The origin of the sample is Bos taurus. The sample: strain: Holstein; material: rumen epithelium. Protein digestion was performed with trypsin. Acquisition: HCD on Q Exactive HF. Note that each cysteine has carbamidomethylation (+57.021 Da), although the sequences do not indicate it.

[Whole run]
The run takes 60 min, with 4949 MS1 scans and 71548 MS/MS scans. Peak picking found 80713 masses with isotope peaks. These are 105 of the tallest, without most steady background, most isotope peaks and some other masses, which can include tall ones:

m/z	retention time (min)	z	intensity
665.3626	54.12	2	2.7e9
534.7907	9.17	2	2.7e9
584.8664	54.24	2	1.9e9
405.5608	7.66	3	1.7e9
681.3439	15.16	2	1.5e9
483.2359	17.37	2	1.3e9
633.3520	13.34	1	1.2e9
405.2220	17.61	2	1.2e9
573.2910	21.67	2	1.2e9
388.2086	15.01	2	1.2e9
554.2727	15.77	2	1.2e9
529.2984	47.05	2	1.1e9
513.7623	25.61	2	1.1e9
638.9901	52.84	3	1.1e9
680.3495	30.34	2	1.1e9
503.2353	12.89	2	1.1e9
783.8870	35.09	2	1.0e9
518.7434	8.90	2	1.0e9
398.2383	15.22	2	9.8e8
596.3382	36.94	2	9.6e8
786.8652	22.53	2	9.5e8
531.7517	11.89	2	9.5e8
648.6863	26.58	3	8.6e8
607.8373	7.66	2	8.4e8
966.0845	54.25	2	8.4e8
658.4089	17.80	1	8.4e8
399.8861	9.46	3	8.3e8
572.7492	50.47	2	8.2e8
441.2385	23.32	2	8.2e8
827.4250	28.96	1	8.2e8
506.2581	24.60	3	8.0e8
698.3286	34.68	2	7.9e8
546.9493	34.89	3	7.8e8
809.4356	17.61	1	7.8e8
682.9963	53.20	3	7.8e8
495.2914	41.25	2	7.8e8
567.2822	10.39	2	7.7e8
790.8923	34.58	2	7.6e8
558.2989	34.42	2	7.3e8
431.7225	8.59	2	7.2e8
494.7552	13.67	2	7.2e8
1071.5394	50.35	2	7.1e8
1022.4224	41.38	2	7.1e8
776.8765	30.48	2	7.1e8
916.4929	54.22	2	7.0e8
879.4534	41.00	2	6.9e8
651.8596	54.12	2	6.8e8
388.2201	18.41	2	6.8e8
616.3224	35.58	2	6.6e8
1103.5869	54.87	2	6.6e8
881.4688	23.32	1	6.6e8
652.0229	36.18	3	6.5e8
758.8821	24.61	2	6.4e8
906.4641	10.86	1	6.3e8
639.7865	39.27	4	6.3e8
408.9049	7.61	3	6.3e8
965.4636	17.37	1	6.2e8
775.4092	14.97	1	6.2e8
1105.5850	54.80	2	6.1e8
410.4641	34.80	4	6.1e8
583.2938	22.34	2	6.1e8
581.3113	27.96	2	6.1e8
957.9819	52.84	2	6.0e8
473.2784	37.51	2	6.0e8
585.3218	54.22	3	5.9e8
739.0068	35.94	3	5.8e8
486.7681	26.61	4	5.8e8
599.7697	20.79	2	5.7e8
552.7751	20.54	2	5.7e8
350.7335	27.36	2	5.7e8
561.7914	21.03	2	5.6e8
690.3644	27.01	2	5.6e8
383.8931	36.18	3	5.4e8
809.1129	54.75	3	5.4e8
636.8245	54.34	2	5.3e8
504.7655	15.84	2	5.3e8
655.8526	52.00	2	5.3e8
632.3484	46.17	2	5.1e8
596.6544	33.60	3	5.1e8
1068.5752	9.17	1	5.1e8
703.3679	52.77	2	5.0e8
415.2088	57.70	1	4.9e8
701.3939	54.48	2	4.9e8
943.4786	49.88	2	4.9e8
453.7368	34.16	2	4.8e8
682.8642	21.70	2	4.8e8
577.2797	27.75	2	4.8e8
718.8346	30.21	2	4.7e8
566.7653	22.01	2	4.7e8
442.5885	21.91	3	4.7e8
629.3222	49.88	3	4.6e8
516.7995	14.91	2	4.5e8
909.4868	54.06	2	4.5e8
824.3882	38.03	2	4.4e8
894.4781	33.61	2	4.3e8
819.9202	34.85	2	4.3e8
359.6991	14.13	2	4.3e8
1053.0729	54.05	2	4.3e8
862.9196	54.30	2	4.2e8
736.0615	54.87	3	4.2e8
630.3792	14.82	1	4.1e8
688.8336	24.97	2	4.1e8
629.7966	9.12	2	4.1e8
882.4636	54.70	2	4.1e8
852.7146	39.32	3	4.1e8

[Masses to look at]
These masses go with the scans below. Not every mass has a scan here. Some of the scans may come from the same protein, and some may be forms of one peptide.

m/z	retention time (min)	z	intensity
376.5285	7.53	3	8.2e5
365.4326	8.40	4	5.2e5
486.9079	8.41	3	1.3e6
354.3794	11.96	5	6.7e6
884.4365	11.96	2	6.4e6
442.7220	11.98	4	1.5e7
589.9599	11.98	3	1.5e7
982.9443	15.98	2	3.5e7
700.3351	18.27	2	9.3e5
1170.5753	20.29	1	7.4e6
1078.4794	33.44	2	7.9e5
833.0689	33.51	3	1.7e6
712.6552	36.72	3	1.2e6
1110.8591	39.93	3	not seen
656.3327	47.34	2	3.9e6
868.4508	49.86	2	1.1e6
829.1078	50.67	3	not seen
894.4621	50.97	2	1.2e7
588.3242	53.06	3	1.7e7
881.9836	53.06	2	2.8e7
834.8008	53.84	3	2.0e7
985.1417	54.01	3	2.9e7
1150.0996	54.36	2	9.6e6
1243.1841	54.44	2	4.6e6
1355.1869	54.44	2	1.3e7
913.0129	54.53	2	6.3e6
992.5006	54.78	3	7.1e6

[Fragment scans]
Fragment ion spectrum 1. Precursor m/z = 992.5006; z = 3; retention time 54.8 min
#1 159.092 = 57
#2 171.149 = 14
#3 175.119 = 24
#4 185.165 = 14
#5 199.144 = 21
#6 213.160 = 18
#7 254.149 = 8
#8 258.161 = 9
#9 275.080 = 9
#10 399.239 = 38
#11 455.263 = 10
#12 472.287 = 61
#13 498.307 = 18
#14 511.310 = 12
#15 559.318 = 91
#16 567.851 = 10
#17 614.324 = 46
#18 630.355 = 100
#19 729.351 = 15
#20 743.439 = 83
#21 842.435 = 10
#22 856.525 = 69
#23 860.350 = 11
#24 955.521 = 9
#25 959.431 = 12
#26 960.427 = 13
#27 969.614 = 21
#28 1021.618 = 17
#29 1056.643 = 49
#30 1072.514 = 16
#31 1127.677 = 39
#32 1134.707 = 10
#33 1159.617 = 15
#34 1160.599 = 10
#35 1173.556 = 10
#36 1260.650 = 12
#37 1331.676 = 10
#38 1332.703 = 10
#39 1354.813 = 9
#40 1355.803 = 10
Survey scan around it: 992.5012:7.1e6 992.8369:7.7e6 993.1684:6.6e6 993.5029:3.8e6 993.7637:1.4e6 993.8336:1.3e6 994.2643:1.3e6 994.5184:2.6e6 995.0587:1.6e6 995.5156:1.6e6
Fragment ions: y1+ at 175.119 | y4+ at 472.287 | y5+ at 559.318 | y6+ at 630.355 | y7+ at 743.439 | y8+ at 856.525 | y9+ at 969.614 | y10+ at 1056.643 | y11+ at 1127.677 | y14+ at 1354.813 | b2+ at 213.160 | b3+ at 399.239 | b4+ at 498.307 | b8+ at 959.431 | b9+ at 1072.514 | b10+ at 1173.556 | y4-NH3+ at 455.263 | a2+ at 185.165 | internal CGG at 275.080 | immonium W at 159.092 | b8+ M+1 at 960.427
Proposed sequence: VLWVGDCELTNSSCGGLASLLLASPSLR (99%)

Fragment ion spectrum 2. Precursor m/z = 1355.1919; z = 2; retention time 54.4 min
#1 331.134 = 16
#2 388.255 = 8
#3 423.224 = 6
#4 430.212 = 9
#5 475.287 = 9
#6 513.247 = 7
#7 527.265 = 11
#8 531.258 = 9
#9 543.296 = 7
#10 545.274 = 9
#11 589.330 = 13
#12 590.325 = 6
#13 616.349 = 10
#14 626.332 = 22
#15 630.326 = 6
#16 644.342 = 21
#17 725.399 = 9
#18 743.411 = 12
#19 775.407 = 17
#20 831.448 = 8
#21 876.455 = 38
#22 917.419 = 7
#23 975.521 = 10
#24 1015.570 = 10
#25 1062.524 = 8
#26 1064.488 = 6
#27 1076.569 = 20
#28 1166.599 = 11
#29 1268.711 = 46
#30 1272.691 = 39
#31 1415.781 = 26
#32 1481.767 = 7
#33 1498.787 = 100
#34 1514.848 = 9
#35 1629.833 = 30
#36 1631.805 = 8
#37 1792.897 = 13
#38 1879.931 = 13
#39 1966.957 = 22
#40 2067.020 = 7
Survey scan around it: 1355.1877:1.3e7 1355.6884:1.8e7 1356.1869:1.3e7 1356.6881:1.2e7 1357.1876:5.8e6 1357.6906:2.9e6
Fragment ions: y8+ at 831.448 | y10+ at 1015.570 | y13+ at 1268.711 | y14+ at 1415.781 | y15+ at 1514.848 | y23++ at 1166.599
Proposed sequence: TLYPGQGNNSYVFPGVALGVVACGLR (60%)

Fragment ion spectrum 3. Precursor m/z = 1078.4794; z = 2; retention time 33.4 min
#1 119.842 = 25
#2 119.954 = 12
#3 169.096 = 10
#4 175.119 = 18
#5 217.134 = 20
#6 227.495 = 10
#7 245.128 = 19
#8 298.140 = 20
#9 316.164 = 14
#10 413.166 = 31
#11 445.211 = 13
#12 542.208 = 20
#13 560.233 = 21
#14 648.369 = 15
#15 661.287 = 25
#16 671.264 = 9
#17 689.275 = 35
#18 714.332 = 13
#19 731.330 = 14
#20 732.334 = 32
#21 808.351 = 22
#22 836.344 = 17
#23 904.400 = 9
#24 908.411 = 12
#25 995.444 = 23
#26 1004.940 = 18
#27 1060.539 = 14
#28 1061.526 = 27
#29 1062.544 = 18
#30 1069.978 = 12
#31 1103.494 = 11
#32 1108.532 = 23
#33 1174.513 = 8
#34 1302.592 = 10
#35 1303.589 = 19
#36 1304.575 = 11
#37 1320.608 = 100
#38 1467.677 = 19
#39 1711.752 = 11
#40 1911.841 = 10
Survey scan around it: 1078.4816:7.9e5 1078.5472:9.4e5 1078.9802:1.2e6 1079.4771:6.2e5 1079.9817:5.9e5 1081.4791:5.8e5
Fragment ions: y6+ at 714.332 | y8+ at 908.411 | y9+ at 995.444 | y10+ at 1108.532 | y12+ at 1320.608 | y13+ at 1467.677 | y15+ at 1711.752 | y18++ at 1004.940 | b2+ at 245.128 | b3+ at 316.164 | b4+ at 445.211 | b5+ at 560.233 | b6+ at 689.275 | b7+ at 836.344 | y12-H2O+ at 1302.592 | y12-NH3+ at 1303.589 | b6-H2O+ at 671.264 | a2+ at 217.134 | a7+ at 808.351 | internal PA at 169.096 | internal PAE at 298.140 | internal PAED at 413.166 | internal PAEDE at 542.208
Proposed sequence: FPAEDEFPDLSGHNNHMAK (99%)

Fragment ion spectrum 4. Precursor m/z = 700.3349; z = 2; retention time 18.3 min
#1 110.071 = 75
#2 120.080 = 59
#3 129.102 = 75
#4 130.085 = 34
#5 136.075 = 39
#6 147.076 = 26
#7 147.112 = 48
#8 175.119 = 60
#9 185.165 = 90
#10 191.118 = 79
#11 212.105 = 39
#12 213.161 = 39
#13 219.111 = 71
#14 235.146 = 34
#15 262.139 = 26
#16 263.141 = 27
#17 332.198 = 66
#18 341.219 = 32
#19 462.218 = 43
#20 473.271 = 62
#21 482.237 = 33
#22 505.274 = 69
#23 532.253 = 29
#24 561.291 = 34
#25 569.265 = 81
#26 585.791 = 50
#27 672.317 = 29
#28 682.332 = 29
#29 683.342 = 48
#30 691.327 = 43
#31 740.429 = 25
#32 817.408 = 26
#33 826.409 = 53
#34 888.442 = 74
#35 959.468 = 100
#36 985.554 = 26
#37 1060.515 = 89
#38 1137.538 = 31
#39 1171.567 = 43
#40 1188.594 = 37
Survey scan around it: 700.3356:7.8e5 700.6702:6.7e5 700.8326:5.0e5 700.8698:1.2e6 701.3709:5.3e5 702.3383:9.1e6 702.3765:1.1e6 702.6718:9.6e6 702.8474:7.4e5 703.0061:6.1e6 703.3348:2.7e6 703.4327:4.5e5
Fragment ions: y1+ at 147.112 | y5+ at 505.274 | y8+ at 826.409 | y9++ at 482.237 | y11+ at 1137.538 | y11++ at 569.265 | b2+ at 263.141 | y1-H2O+ at 129.102 | y1-NH3+ at 130.085 | a2+ at 235.146 | precursor-H2O++ at 691.327 | immonium H at 110.071 | immonium F at 120.080 | immonium Y at 136.075
Proposed sequence: VYSSHTGYPGGFK (90%)
Another precursor seems to contribute: LVQTAAQQVAEDK/2 at m/z 700.87, with b2+ at 213.161 | y2+ at 262.139 | b3+ at 341.219 | y4+ at 462.218 | y5+ at 561.291 | y7+ at 817.408 | y8+ at 888.442

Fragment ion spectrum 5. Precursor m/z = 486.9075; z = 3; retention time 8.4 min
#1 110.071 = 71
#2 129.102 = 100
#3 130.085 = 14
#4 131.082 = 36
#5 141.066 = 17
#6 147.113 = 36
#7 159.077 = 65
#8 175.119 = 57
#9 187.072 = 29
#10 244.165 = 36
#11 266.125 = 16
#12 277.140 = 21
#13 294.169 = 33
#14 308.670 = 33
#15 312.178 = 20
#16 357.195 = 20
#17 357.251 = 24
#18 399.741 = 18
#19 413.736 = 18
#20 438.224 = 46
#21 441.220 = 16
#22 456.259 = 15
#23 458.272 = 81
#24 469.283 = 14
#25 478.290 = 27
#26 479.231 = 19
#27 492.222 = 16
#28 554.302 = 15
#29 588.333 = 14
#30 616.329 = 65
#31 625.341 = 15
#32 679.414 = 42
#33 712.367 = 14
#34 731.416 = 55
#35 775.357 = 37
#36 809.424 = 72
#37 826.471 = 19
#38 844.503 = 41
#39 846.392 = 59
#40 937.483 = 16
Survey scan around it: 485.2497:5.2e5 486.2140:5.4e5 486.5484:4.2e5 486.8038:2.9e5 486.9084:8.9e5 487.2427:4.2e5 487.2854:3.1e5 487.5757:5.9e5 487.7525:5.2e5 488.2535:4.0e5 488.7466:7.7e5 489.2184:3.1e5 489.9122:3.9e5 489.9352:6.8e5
Fragment ions: y1+ at 175.119 | y2+ at 312.178 | y3+ at 441.220 | y4+ at 554.302 | y5+ at 625.341 | y6+ at 712.367 | y7+ at 809.424 | y8+ at 937.483 | b2+ at 159.077 | y2-H2O+ at 294.169 | b2-H2O+ at 141.066 | a2+ at 131.082 | internal PEHQ at 492.222 | immonium H at 110.071
Proposed sequence: SAPEHQPSALEHR (99%)

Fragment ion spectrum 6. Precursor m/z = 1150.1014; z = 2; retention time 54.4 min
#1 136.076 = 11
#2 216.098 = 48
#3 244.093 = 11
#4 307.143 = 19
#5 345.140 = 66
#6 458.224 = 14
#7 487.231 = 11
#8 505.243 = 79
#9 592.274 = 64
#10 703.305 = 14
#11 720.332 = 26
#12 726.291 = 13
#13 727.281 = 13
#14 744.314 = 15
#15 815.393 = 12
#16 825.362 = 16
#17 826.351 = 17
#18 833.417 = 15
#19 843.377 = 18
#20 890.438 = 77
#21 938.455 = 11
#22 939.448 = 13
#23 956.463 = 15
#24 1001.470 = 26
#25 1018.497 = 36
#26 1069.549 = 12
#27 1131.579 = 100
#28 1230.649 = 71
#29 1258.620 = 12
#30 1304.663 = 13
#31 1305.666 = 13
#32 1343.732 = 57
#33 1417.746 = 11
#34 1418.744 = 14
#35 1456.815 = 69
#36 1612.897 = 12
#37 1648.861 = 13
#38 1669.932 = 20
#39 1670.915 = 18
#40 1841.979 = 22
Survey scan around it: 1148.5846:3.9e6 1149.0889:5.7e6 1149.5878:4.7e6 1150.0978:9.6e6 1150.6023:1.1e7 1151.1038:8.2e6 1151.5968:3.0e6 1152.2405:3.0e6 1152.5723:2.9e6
Fragment ions: y2+ at 307.143 | y4+ at 505.243 | y5+ at 592.274 | y6+ at 720.332 | y7+ at 833.417 | y8+ at 890.438 | y9+ at 1018.497 | y10+ at 1131.579 | y11+ at 1230.649 | y12+ at 1343.732 | y13+ at 1456.815 | y15+ at 1612.897 | y16+ at 1669.932 | y18+ at 1841.979 | b2+ at 216.098 | b3+ at 345.140 | b4+ at 458.224 | b8+ at 744.314 | b9+ at 843.377 | b10+ at 956.463 | b11+ at 1069.549 | y4-H2O+ at 487.231 | y6-NH3+ at 703.305 | y9-NH3+ at 1001.470 | b8-NH3+ at 727.281 | b9-NH3+ at 826.351 | b10-H2O+ at 938.455 | b10-NH3+ at 939.448 | a9+ at 815.393 | internal NE at 244.093
Proposed sequence: TNELGDGGVLLVLQGLQSPTCK (99%)

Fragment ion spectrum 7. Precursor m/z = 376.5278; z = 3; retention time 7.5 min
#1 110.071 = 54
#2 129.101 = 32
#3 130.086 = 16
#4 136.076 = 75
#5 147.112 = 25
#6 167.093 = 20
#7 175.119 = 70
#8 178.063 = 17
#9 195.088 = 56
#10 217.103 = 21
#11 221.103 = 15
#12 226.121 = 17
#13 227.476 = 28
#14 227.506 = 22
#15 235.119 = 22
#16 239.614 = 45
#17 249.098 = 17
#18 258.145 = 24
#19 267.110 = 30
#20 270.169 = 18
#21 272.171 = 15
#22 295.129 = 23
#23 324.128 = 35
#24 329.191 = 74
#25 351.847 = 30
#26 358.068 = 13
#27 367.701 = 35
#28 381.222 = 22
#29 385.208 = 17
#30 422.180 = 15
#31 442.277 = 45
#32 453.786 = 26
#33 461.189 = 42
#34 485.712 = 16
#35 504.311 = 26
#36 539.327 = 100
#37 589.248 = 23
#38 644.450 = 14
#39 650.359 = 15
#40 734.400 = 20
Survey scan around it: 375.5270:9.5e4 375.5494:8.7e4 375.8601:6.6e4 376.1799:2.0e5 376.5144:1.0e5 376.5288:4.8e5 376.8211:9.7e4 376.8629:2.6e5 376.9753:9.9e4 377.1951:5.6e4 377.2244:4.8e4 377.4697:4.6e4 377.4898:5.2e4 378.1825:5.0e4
Fragment ions: y1+ at 175.119 | y2+ at 272.171 | y3+ at 329.191 | y4+ at 442.277 | y5+ at 539.327 | y5++ at 270.169 | b2+ at 195.088 | b3+ at 324.128 | b4+ at 461.189 | b5+ at 589.248 | b5++ at 295.129 | y6-NH3+ at 650.359 | a2+ at 167.093 | internal QP at 226.121 | internal HE-H2O at 249.098 | internal HE at 267.110 | immonium H at 110.071
Proposed sequence: GHEHQPLGPR (99%)

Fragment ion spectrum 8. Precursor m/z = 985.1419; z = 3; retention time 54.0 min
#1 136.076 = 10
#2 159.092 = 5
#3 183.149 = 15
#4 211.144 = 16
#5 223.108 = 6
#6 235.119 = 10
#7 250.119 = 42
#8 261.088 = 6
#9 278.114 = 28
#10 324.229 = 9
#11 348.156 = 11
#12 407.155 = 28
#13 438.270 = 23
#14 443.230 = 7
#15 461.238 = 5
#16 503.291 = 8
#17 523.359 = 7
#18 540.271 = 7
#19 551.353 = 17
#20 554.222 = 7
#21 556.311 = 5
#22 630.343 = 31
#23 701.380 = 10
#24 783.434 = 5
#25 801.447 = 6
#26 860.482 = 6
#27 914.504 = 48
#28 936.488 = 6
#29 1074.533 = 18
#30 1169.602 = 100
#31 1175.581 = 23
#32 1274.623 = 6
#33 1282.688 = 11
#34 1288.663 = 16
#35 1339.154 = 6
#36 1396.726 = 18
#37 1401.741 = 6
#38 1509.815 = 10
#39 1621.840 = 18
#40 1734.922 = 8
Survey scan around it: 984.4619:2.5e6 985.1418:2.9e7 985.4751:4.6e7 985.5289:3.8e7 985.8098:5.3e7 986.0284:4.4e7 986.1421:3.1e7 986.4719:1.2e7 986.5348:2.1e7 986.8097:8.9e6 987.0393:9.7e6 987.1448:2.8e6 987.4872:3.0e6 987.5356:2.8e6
Fragment ions: y5+ at 503.291 | y9+ at 914.504 | y10+ at 1074.533 | y11+ at 1175.581 | y12+ at 1288.663 | y13+ at 1401.741 | y13++ at 701.380 | y15+ at 1621.840 | y16+ at 1734.922 | y17++ at 936.488 | b2+ at 278.114 | b3+ at 407.155 | b4+ at 554.222 | b2-NH3+ at 261.088 | a2+ at 250.119 | internal PH at 235.119 | immonium Y at 136.076 | immonium W at 159.092
Proposed sequence: NYEFMWNPHLGYILTCPSNLGTGLR (99%)
Another precursor seems to contribute: SYPILNIPEELAPVATDK/2 at m/z 985.53, with b3+ at 348.156 | b4+ at 461.238 | y6+ at 630.343 | b7+ at 801.447 | y11+ at 1169.602 | y12+ at 1282.688 | y13+ at 1396.726 | y14+ at 1509.815

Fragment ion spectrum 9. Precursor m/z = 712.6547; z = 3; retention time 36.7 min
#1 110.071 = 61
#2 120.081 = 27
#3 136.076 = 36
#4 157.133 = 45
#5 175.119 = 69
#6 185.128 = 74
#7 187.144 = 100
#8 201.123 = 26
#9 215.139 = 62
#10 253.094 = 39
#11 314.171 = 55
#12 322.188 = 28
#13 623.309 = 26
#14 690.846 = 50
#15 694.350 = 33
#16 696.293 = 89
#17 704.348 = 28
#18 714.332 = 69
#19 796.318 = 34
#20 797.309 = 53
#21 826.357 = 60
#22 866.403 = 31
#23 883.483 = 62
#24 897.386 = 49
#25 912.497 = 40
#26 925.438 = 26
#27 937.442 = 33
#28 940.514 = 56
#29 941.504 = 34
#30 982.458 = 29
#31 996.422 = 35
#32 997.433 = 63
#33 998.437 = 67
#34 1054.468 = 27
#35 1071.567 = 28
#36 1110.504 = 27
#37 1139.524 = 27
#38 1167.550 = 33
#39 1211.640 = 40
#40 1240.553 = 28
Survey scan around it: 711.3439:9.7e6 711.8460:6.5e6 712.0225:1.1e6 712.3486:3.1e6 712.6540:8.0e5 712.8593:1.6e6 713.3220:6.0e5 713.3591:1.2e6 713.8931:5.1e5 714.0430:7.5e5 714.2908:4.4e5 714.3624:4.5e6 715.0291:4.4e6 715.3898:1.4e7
Fragment ions: y1+ at 175.119 | y5+ at 623.309 | y6+ at 694.350 | y8+ at 866.403 | y9+ at 937.442 | immonium H at 110.071 | immonium F at 120.081 | immonium Y at 136.076
Proposed sequence: QSYLYHDYQAGDADVFSR with an M+1 precursor (75%)

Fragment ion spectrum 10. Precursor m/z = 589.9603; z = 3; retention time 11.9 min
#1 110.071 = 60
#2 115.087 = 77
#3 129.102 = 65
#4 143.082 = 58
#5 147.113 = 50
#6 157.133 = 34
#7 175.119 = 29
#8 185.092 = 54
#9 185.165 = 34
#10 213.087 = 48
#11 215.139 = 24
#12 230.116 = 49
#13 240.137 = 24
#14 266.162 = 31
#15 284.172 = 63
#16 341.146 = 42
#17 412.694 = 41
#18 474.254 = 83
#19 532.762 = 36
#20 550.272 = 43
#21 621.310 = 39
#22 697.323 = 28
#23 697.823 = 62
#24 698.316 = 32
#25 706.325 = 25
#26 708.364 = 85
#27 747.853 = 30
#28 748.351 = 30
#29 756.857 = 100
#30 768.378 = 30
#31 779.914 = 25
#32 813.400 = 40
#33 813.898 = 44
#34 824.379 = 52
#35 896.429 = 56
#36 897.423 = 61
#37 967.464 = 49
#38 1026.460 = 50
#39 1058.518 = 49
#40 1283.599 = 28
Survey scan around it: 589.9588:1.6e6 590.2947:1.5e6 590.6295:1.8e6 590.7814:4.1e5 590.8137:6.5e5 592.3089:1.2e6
Fragment ions: y1+ at 147.113 | y2+ at 284.172 | y4+ at 550.272 | y5+ at 621.310 | y6+ at 768.378 | y7+ at 897.423 | y8+ at 1026.460 | y10+ at 1283.599 | y12++ at 756.857 | y13++ at 813.400 | b2+ at 143.082 | y1-H2O+ at 129.102 | y2-H2O+ at 266.162 | y11-H2O++ at 697.323 | y11-NH3++ at 697.823 | y12-H2O++ at 747.853 | y12-NH3++ at 748.351 | a2+ at 115.087 | internal LT at 215.139 | internal TQ at 230.116 | immonium H at 110.071 | y13++ M+1 at 813.898
Proposed sequence: AALTQEKEEFAHEHK (99%)
Another precursor seems to contribute: DPAGMPHPETK/2 at m/z 590.28, with b2+ at 213.087 | b4+ at 341.146 | y4+ at 474.254 | y6+ at 708.364 | y8+ at 896.429 | y9+ at 967.464

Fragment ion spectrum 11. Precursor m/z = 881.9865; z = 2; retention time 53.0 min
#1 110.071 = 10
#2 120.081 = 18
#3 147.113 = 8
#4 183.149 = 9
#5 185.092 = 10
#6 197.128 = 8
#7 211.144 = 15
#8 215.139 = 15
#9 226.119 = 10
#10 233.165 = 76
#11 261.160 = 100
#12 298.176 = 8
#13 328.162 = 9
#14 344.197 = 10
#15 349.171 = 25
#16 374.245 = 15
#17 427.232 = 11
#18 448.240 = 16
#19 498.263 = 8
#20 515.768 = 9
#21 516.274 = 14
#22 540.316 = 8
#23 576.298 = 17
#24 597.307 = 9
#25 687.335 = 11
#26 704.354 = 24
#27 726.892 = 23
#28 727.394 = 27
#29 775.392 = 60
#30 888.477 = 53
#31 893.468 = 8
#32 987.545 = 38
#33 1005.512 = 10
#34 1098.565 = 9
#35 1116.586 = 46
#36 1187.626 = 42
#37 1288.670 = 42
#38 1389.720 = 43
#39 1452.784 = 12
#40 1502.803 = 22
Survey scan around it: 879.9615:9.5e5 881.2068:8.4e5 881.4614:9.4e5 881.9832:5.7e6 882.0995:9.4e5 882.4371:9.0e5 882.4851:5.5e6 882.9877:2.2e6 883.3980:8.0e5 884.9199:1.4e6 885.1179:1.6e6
Fragment ions: y1+ at 147.113 | y3+ at 349.171 | y4+ at 448.240 | y5+ at 576.298 | y6+ at 704.354 | y7+ at 775.392 | y8+ at 888.477 | y9+ at 987.545 | y10+ at 1116.586 | y11+ at 1187.626 | y12+ at 1288.670 | y13+ at 1389.720 | y14+ at 1502.803 | b2+ at 261.160 | b3+ at 374.245 | y6-NH3+ at 687.335 | a2+ at 233.165 | internal LT-H2O at 197.128 | internal LT at 215.139 | internal AQQ at 328.162 | internal AQQV at 427.232 | immonium F at 120.081
Proposed sequence: IFLTTAEVIAQQVSDK (99%)

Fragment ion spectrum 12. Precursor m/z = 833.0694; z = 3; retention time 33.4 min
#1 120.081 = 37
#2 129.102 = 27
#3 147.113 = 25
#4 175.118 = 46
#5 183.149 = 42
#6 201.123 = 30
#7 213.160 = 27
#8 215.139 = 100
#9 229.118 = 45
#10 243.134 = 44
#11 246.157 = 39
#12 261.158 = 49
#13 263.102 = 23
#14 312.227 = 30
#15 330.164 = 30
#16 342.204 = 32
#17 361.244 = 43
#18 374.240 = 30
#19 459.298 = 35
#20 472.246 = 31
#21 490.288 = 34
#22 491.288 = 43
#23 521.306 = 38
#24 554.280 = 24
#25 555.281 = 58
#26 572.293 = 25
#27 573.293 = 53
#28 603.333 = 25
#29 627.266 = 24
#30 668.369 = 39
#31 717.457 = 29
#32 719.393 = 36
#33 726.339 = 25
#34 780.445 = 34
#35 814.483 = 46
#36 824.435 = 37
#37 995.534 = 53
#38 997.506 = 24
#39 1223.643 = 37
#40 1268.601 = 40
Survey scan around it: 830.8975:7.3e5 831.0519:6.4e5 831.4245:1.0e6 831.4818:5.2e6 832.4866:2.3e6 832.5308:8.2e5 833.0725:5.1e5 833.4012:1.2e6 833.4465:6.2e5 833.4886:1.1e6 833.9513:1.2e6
Fragment ions: y1+ at 147.113 | y6+ at 726.339 | y11+ at 1268.601 | b2+ at 243.134 | y1-H2O+ at 129.102 | a2+ at 215.139 | immonium F at 120.081
Proposed sequence: ELFDPIIEDR(+0.98)HGGYKPTDEHK (35%)

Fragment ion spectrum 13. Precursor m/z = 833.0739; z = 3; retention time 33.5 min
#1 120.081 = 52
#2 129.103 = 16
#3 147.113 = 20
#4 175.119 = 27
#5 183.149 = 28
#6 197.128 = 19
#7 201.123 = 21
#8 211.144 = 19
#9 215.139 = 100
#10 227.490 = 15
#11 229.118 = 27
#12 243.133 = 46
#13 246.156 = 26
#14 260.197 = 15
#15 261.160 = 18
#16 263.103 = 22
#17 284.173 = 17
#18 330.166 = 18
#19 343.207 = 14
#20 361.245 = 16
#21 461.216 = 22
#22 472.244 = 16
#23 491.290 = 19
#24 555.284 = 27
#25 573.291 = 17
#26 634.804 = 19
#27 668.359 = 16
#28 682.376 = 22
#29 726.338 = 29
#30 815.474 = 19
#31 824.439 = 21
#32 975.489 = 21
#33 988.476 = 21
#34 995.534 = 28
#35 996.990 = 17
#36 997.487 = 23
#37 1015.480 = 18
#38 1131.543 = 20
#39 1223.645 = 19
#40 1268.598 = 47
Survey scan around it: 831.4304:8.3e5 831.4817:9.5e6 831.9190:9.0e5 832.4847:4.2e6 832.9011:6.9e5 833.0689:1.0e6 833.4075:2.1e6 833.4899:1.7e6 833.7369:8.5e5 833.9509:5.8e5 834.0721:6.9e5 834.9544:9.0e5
Fragment ions: y1+ at 147.113 | y2+ at 284.173 | y6+ at 726.338 | y10+ at 1131.543 | y11+ at 1268.598 | y11++ at 634.804 | y17++ at 996.990 | b2+ at 243.133 | y1-H2O+ at 129.103 | y17-NH3++ at 988.476 | a2+ at 215.139 | immonium F at 120.081 | y17++ M+1 at 997.487
Proposed sequence: ELFDPIIEDR(+0.98)HGGYKPTDEHK (40%)

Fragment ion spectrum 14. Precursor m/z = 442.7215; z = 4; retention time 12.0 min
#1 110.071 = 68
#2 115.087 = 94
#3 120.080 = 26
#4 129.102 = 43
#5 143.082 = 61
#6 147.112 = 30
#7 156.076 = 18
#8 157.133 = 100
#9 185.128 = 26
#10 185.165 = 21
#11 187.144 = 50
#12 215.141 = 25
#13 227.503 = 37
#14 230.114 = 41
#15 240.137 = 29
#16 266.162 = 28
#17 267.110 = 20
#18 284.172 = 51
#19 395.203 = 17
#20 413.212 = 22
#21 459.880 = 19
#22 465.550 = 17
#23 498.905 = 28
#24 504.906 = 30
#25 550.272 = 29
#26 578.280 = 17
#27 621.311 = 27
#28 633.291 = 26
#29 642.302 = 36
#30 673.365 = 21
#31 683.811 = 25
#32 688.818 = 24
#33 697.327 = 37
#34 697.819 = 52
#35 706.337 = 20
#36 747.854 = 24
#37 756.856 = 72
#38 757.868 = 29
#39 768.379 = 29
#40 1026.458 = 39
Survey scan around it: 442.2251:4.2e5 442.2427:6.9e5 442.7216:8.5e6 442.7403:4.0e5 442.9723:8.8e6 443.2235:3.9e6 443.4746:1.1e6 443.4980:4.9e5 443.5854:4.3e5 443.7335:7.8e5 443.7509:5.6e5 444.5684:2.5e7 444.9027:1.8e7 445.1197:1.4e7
Same neutral mass as scan 10, at another charge and at about the same time. The peaks in common include scan 10's b2+, y1+, y2+, y4+, y5+, y6+, y8+ and y12++.
Fragment ions: y1+ at 147.112 | y2+ at 284.172 | y3+ at 413.212 | y4+ at 550.272 | y5+ at 621.311 | y6+ at 768.379 | y8+ at 1026.458 | y10++ at 642.302 | y11++ at 706.337 | y12++ at 756.856 | y12+++ at 504.906 | b2+ at 143.082 | y1-H2O+ at 129.102 | y2-H2O+ at 266.162 | y3-H2O+ at 395.203 | y10-H2O++ at 633.291 | y11-H2O++ at 697.327 | y11-NH3++ at 697.819 | y12-H2O++ at 747.854 | a2+ at 115.087 | internal AL-CO at 157.133 | internal AL at 185.128 | internal LT-CO at 187.144 | internal LT at 215.141 | internal TQ at 230.114 | internal HE at 267.110 | immonium H at 110.071 | immonium F at 120.080
Proposed sequence: AALTQEKEEFAHEHK (99%)

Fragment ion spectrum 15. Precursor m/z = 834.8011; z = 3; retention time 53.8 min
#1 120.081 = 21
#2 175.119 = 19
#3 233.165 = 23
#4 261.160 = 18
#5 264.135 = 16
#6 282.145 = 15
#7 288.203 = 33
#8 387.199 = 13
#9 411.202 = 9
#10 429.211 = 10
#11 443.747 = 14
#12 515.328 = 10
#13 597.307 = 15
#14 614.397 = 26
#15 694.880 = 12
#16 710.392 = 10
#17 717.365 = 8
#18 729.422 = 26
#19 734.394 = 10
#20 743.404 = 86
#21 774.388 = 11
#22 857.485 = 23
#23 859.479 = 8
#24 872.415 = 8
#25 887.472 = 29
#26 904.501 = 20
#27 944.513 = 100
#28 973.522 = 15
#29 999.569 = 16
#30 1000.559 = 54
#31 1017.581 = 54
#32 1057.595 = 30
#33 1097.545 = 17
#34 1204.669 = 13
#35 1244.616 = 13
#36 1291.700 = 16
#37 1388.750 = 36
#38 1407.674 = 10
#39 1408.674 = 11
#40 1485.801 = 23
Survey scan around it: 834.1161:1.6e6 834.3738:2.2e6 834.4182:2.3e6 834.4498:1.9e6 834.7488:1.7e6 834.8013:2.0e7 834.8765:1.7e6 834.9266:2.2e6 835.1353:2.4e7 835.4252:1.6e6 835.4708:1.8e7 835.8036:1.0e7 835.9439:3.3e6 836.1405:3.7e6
Fragment ions: y1+ at 175.119 | y2+ at 288.203 | y4+ at 515.328 | y5+ at 614.397 | y6+ at 729.422 | y7+ at 857.485 | y8+ at 944.513 | y9+ at 1057.595 | y10+ at 1204.669 | y11+ at 1291.700 | y12+ at 1388.750 | y12++ at 694.880 | y13+ at 1485.801 | y13++ at 743.404 | b6+ at 734.394 | b8+ at 904.501 | b9+ at 1017.581 | b6-NH3+ at 717.365 | b7-NH3+ at 774.388 | b8-H2O++ at 443.747 | b9-H2O+ at 999.569 | b9-NH3+ at 1000.559 | internal FI-CO at 233.165 | internal FI at 261.160 | internal PPS-H2O at 264.135 | internal PPS at 282.145 | internal PPSF at 429.211 | immonium F at 120.081
Proposed sequence: QQLNIHGLLPPSFISQDVQVLR (99%)

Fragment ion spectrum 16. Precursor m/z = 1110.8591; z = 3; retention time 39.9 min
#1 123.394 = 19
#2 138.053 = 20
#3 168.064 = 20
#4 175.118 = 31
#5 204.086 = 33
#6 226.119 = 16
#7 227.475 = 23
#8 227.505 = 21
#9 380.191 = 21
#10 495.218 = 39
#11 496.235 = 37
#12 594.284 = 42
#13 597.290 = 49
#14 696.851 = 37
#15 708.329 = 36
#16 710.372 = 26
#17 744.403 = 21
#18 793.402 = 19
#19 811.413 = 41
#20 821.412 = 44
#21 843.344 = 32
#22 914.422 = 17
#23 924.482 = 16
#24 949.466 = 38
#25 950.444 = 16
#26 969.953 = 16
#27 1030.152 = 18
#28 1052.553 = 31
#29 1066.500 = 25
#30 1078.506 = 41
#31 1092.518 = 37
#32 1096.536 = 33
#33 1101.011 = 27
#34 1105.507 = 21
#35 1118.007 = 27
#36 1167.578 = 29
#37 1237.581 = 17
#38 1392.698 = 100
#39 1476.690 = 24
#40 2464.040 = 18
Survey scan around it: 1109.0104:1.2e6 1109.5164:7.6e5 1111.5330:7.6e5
Fragment ions: y4+ at 496.235 | y5+ at 597.290 | y6+ at 710.372 | y7+ at 811.413 | y9+ at 1052.553 | y10+ at 1167.578 | y12+ at 1392.698 | y12++ at 696.851 | y20++ at 1118.007 | y27+++ at 1030.152 | b3+ at 380.191 | b4+ at 495.218 | b5+ at 594.284 | b6+ at 708.329 | b7+ at 821.412 | b8+ at 949.466 | b9+ at 1096.536 | b17++ at 969.953 | y7-H2O+ at 793.402 | internal QP at 226.119
Proposed sequence: LEHDVNIQFPDKDDGSQPQDQITITGYEK (99%)

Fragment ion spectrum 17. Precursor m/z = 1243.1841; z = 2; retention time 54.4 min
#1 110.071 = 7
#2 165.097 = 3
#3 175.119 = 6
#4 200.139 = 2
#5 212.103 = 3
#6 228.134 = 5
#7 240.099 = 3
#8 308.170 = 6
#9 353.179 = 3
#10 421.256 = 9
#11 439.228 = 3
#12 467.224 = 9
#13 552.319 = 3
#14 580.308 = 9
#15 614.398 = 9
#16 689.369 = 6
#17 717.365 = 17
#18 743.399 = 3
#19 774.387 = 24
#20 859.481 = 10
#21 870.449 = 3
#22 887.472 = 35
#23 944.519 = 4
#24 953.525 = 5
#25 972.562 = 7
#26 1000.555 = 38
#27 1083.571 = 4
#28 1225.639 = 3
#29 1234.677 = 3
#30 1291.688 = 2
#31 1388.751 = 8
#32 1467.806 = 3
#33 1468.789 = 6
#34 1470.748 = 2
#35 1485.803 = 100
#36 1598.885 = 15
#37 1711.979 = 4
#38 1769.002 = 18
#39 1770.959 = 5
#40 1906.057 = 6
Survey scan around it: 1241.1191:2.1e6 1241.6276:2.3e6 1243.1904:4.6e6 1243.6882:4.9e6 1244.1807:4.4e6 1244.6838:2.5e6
Relative to scan 15, this peptide measures about 17.03 Da lighter. The peaks in common include that scan's y1+, y5+, y8+, y11+, y12+, y13+ and y13++. Moved by the same mass: scan 15's b6+ to 717.365, b8+ to 887.472, b9+ to 1000.555.
Fragment ions: y1+ at 175.119 | y5+ at 614.398 | y8+ at 944.519 | y11+ at 1291.688 | y12+ at 1388.751 | y13+ at 1485.803 | y13++ at 743.399 | y14+ at 1598.885 | y15+ at 1711.979 | y16+ at 1769.002 | y17+ at 1906.057 | y17++ at 953.525 | b2+ at 240.099 | b3+ at 353.179 | b4+ at 467.224 | b5+ at 580.308 | b6+ at 717.365 | b7+ at 774.387 | b8+ at 887.472 | b9+ at 1000.555 | y13-H2O+ at 1467.806 | y13-NH3+ at 1468.789 | b8-NH3+ at 870.449 | a2+ at 212.103 | a4+ at 439.228 | a6+ at 689.369 | a8+ at 859.481 | a9+ at 972.562 | precursor-NH3++ at 1234.677 | internal LN-CO at 200.139 | internal LN at 228.134 | internal IHG at 308.170 | internal IHGL at 421.256 | immonium H at 110.071
Proposed sequence: (-17.03)-QQLNIHGLLPPSFISQDVQVLR (99%)

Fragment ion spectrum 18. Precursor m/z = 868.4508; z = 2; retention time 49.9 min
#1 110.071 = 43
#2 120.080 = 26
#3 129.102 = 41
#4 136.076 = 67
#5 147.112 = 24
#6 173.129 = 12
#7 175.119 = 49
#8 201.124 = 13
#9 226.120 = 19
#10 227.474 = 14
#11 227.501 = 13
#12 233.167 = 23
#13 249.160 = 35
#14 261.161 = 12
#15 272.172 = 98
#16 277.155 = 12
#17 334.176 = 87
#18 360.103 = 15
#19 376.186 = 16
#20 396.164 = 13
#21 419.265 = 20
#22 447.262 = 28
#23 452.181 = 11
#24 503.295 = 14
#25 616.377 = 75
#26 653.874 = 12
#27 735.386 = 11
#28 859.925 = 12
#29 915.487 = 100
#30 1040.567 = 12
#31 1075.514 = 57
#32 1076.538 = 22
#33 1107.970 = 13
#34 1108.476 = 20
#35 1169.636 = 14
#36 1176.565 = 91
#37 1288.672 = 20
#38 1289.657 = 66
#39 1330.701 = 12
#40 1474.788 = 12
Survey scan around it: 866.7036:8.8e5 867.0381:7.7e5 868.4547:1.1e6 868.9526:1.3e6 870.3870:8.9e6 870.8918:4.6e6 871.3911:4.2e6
Fragment ions: y1+ at 175.119 | y5+ at 503.295 | y6+ at 616.377 | y9+ at 915.487 | y10+ at 1075.514 | y11+ at 1176.565 | y12+ at 1289.657 | b3+ at 334.176 | b4+ at 447.262 | a4+ at 419.265 | internal YI-CO at 249.160 | internal YI at 277.155 | immonium Y at 136.076
Proposed sequence: LGYILTCPSN(+0.98)LGTGLR (98%)

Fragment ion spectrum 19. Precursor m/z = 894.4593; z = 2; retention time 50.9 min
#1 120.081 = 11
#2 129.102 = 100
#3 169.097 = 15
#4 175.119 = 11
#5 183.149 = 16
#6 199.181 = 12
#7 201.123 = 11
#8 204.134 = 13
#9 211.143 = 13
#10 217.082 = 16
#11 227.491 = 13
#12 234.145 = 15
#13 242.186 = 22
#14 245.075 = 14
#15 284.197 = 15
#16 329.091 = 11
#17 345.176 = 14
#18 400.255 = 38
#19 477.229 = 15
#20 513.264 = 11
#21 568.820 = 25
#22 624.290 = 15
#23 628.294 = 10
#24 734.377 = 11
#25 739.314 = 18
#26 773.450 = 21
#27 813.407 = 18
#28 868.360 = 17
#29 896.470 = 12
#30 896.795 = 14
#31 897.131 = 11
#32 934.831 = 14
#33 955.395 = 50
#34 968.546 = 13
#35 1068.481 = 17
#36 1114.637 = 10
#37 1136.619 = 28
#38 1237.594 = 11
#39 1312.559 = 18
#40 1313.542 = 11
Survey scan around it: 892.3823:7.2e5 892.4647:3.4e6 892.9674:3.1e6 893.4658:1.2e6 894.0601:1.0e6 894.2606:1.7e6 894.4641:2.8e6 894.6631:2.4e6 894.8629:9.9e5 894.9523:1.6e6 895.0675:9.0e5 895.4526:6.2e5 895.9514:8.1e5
Fragment ions: y2+ at 204.134 | y4+ at 400.255 | b3+ at 284.197 | y1-H2O+ at 129.102 | a2+ at 199.181
Proposed sequence: ILGLGDLGCN(+0.98)GM(+15.99)GIPVGK (25%) or ILGLGDLGCNGM(+15.99)GIPVGK with an M+1 precursor (20%)
The extra dalton could be deamidation or an isotope peak.

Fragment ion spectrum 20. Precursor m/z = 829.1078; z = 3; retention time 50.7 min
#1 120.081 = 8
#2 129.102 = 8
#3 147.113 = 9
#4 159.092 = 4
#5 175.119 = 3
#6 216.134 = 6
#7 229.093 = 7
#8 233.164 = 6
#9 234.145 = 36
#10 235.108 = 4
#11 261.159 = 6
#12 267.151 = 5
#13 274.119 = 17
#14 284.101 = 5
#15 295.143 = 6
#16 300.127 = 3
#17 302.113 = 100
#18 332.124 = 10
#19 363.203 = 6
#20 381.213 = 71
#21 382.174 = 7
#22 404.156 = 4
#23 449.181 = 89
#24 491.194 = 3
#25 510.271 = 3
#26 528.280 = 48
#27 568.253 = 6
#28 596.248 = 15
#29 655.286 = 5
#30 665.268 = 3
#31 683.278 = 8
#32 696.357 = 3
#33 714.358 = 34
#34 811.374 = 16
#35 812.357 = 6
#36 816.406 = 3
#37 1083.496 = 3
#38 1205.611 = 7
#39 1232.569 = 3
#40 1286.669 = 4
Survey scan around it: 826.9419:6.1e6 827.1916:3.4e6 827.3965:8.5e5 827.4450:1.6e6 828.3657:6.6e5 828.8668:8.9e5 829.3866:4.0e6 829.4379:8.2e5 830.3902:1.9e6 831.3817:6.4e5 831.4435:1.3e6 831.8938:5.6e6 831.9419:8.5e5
Fragment ions: no ion series assigned
Proposed sequence: unassigned

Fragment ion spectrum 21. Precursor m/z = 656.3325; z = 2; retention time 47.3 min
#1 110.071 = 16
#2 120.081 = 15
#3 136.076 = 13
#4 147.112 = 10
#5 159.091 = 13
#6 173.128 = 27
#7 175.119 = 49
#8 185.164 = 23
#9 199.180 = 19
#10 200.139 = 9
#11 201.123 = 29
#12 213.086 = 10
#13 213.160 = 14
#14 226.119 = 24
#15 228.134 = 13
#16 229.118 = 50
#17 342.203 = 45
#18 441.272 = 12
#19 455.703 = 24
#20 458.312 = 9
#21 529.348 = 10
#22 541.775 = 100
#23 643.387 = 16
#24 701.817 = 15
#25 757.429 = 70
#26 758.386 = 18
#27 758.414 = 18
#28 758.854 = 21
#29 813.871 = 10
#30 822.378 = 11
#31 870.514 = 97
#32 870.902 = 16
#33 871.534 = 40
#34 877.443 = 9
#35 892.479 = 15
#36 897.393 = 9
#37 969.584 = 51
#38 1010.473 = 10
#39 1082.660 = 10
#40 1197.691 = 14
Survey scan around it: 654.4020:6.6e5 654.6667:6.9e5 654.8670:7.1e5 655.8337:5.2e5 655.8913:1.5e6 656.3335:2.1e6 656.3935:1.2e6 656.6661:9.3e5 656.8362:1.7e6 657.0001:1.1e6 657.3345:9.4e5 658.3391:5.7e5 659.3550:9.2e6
Fragment ions: y1+ at 147.112 | y8+ at 877.443 | b2+ at 201.123 | a2+ at 173.128 | immonium F at 120.081
Proposed sequence: SLSFASVDLMNK (65%)
Another precursor seems to contribute: IDIVINNAGILR/2 at m/z 655.89, with y1+ at 175.119 | b2+ at 229.118 | b3+ at 342.203 | b4+ at 441.272 | y4+ at 458.312 | y5+ at 529.348 | y6+ at 643.387 | y7+ at 757.429 | y8+ at 870.514 | y9+ at 969.584 | y11+ at 1197.691

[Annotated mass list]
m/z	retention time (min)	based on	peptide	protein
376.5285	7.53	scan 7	GHEHQPLGPR	FARS2
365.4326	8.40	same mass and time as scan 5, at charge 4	SAPEHQPSALEHR	CAT
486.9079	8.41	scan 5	SAPEHQPSALEHR	CAT
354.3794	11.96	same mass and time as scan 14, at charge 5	AALTQEKEEFAHEHK	ME1
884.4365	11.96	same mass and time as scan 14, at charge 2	AALTQEKEEFAHEHK	ME1
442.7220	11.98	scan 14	AALTQEKEEFAHEHK	ME1
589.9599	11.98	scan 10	AALTQEKEEFAHEHK	ME1
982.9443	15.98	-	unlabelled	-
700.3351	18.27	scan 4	VYSSHTGYPGGFK	MRPL13
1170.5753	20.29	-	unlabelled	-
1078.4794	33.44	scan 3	FPAEDEFPDLSGHNNHMAK	CKB
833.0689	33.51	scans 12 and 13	ELFDPIIEDR(+0.98)HGGYKPTDEHK (only a guess)	CKB, if the peptide is right
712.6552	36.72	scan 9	QSYLYHDYQAGDADVFSR with an M+1 precursor (uncertain)	DNASE1L3, if the peptide is right
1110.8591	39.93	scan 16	LEHDVNIQFPDKDDGSQPQDQITITGYEK	HDLBP
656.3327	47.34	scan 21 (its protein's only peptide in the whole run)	SLSFASVDLMNK (uncertain)	ACOT13, if the peptide is right (rests on one peptide)
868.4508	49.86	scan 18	LGYILTCPSN(+0.98)LGTGLR	CKB (or a close relative)
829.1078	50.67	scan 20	unlabelled	-
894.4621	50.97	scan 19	ILGLGDLGCN(+0.98)GM(+15.99)GIPVGK (only a guess)	ME1, if the peptide is right
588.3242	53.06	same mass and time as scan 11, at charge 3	IFLTTAEVIAQQVSDK	ME1
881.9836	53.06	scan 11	IFLTTAEVIAQQVSDK	ME1
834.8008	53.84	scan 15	QQLNIHGLLPPSFISQDVQVLR	ME1
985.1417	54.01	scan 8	NYEFMWNPHLGYILTCPSNLGTGLR	CKB
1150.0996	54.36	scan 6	TNELGDGGVLLVLQGLQSPTCK	RNH1
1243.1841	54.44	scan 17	(-17.03)-QQLNIHGLLPPSFISQDVQVLR	ME1
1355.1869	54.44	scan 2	TLYPGQGNNSYVFPGVALGVVACGLR (uncertain)	ME1, if the peptide is right
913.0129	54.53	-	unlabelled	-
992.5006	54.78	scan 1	VLWVGDCELTNSSCGGLASLLLASPSLR	RNH1

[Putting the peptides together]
- Scans 1 and 6: 2 peptides of Ribonuclease inhibitor (RNH1, A0AAA9SSX1). These scans cover residues 134-155 and 443-470 of its 530 residues.
- Scans 3, 8 and 18: 3 peptides of Creatine kinase B-type (CKB, Q5EA61). These scans cover residues 14-32 and 268-292 of its 381 residues. 1 of the peptides could also come from a close relative. Scans 12 and 13 may belong here too.
- Scans 10, 11, 14, 15 and 17: 3 peptides of Malic enzyme (ME1, A0A3Q1MWC7). These scans cover residues 33-54, 342-356 and 474-489 of its 568 residues. Scans 2 and 19 may belong here too.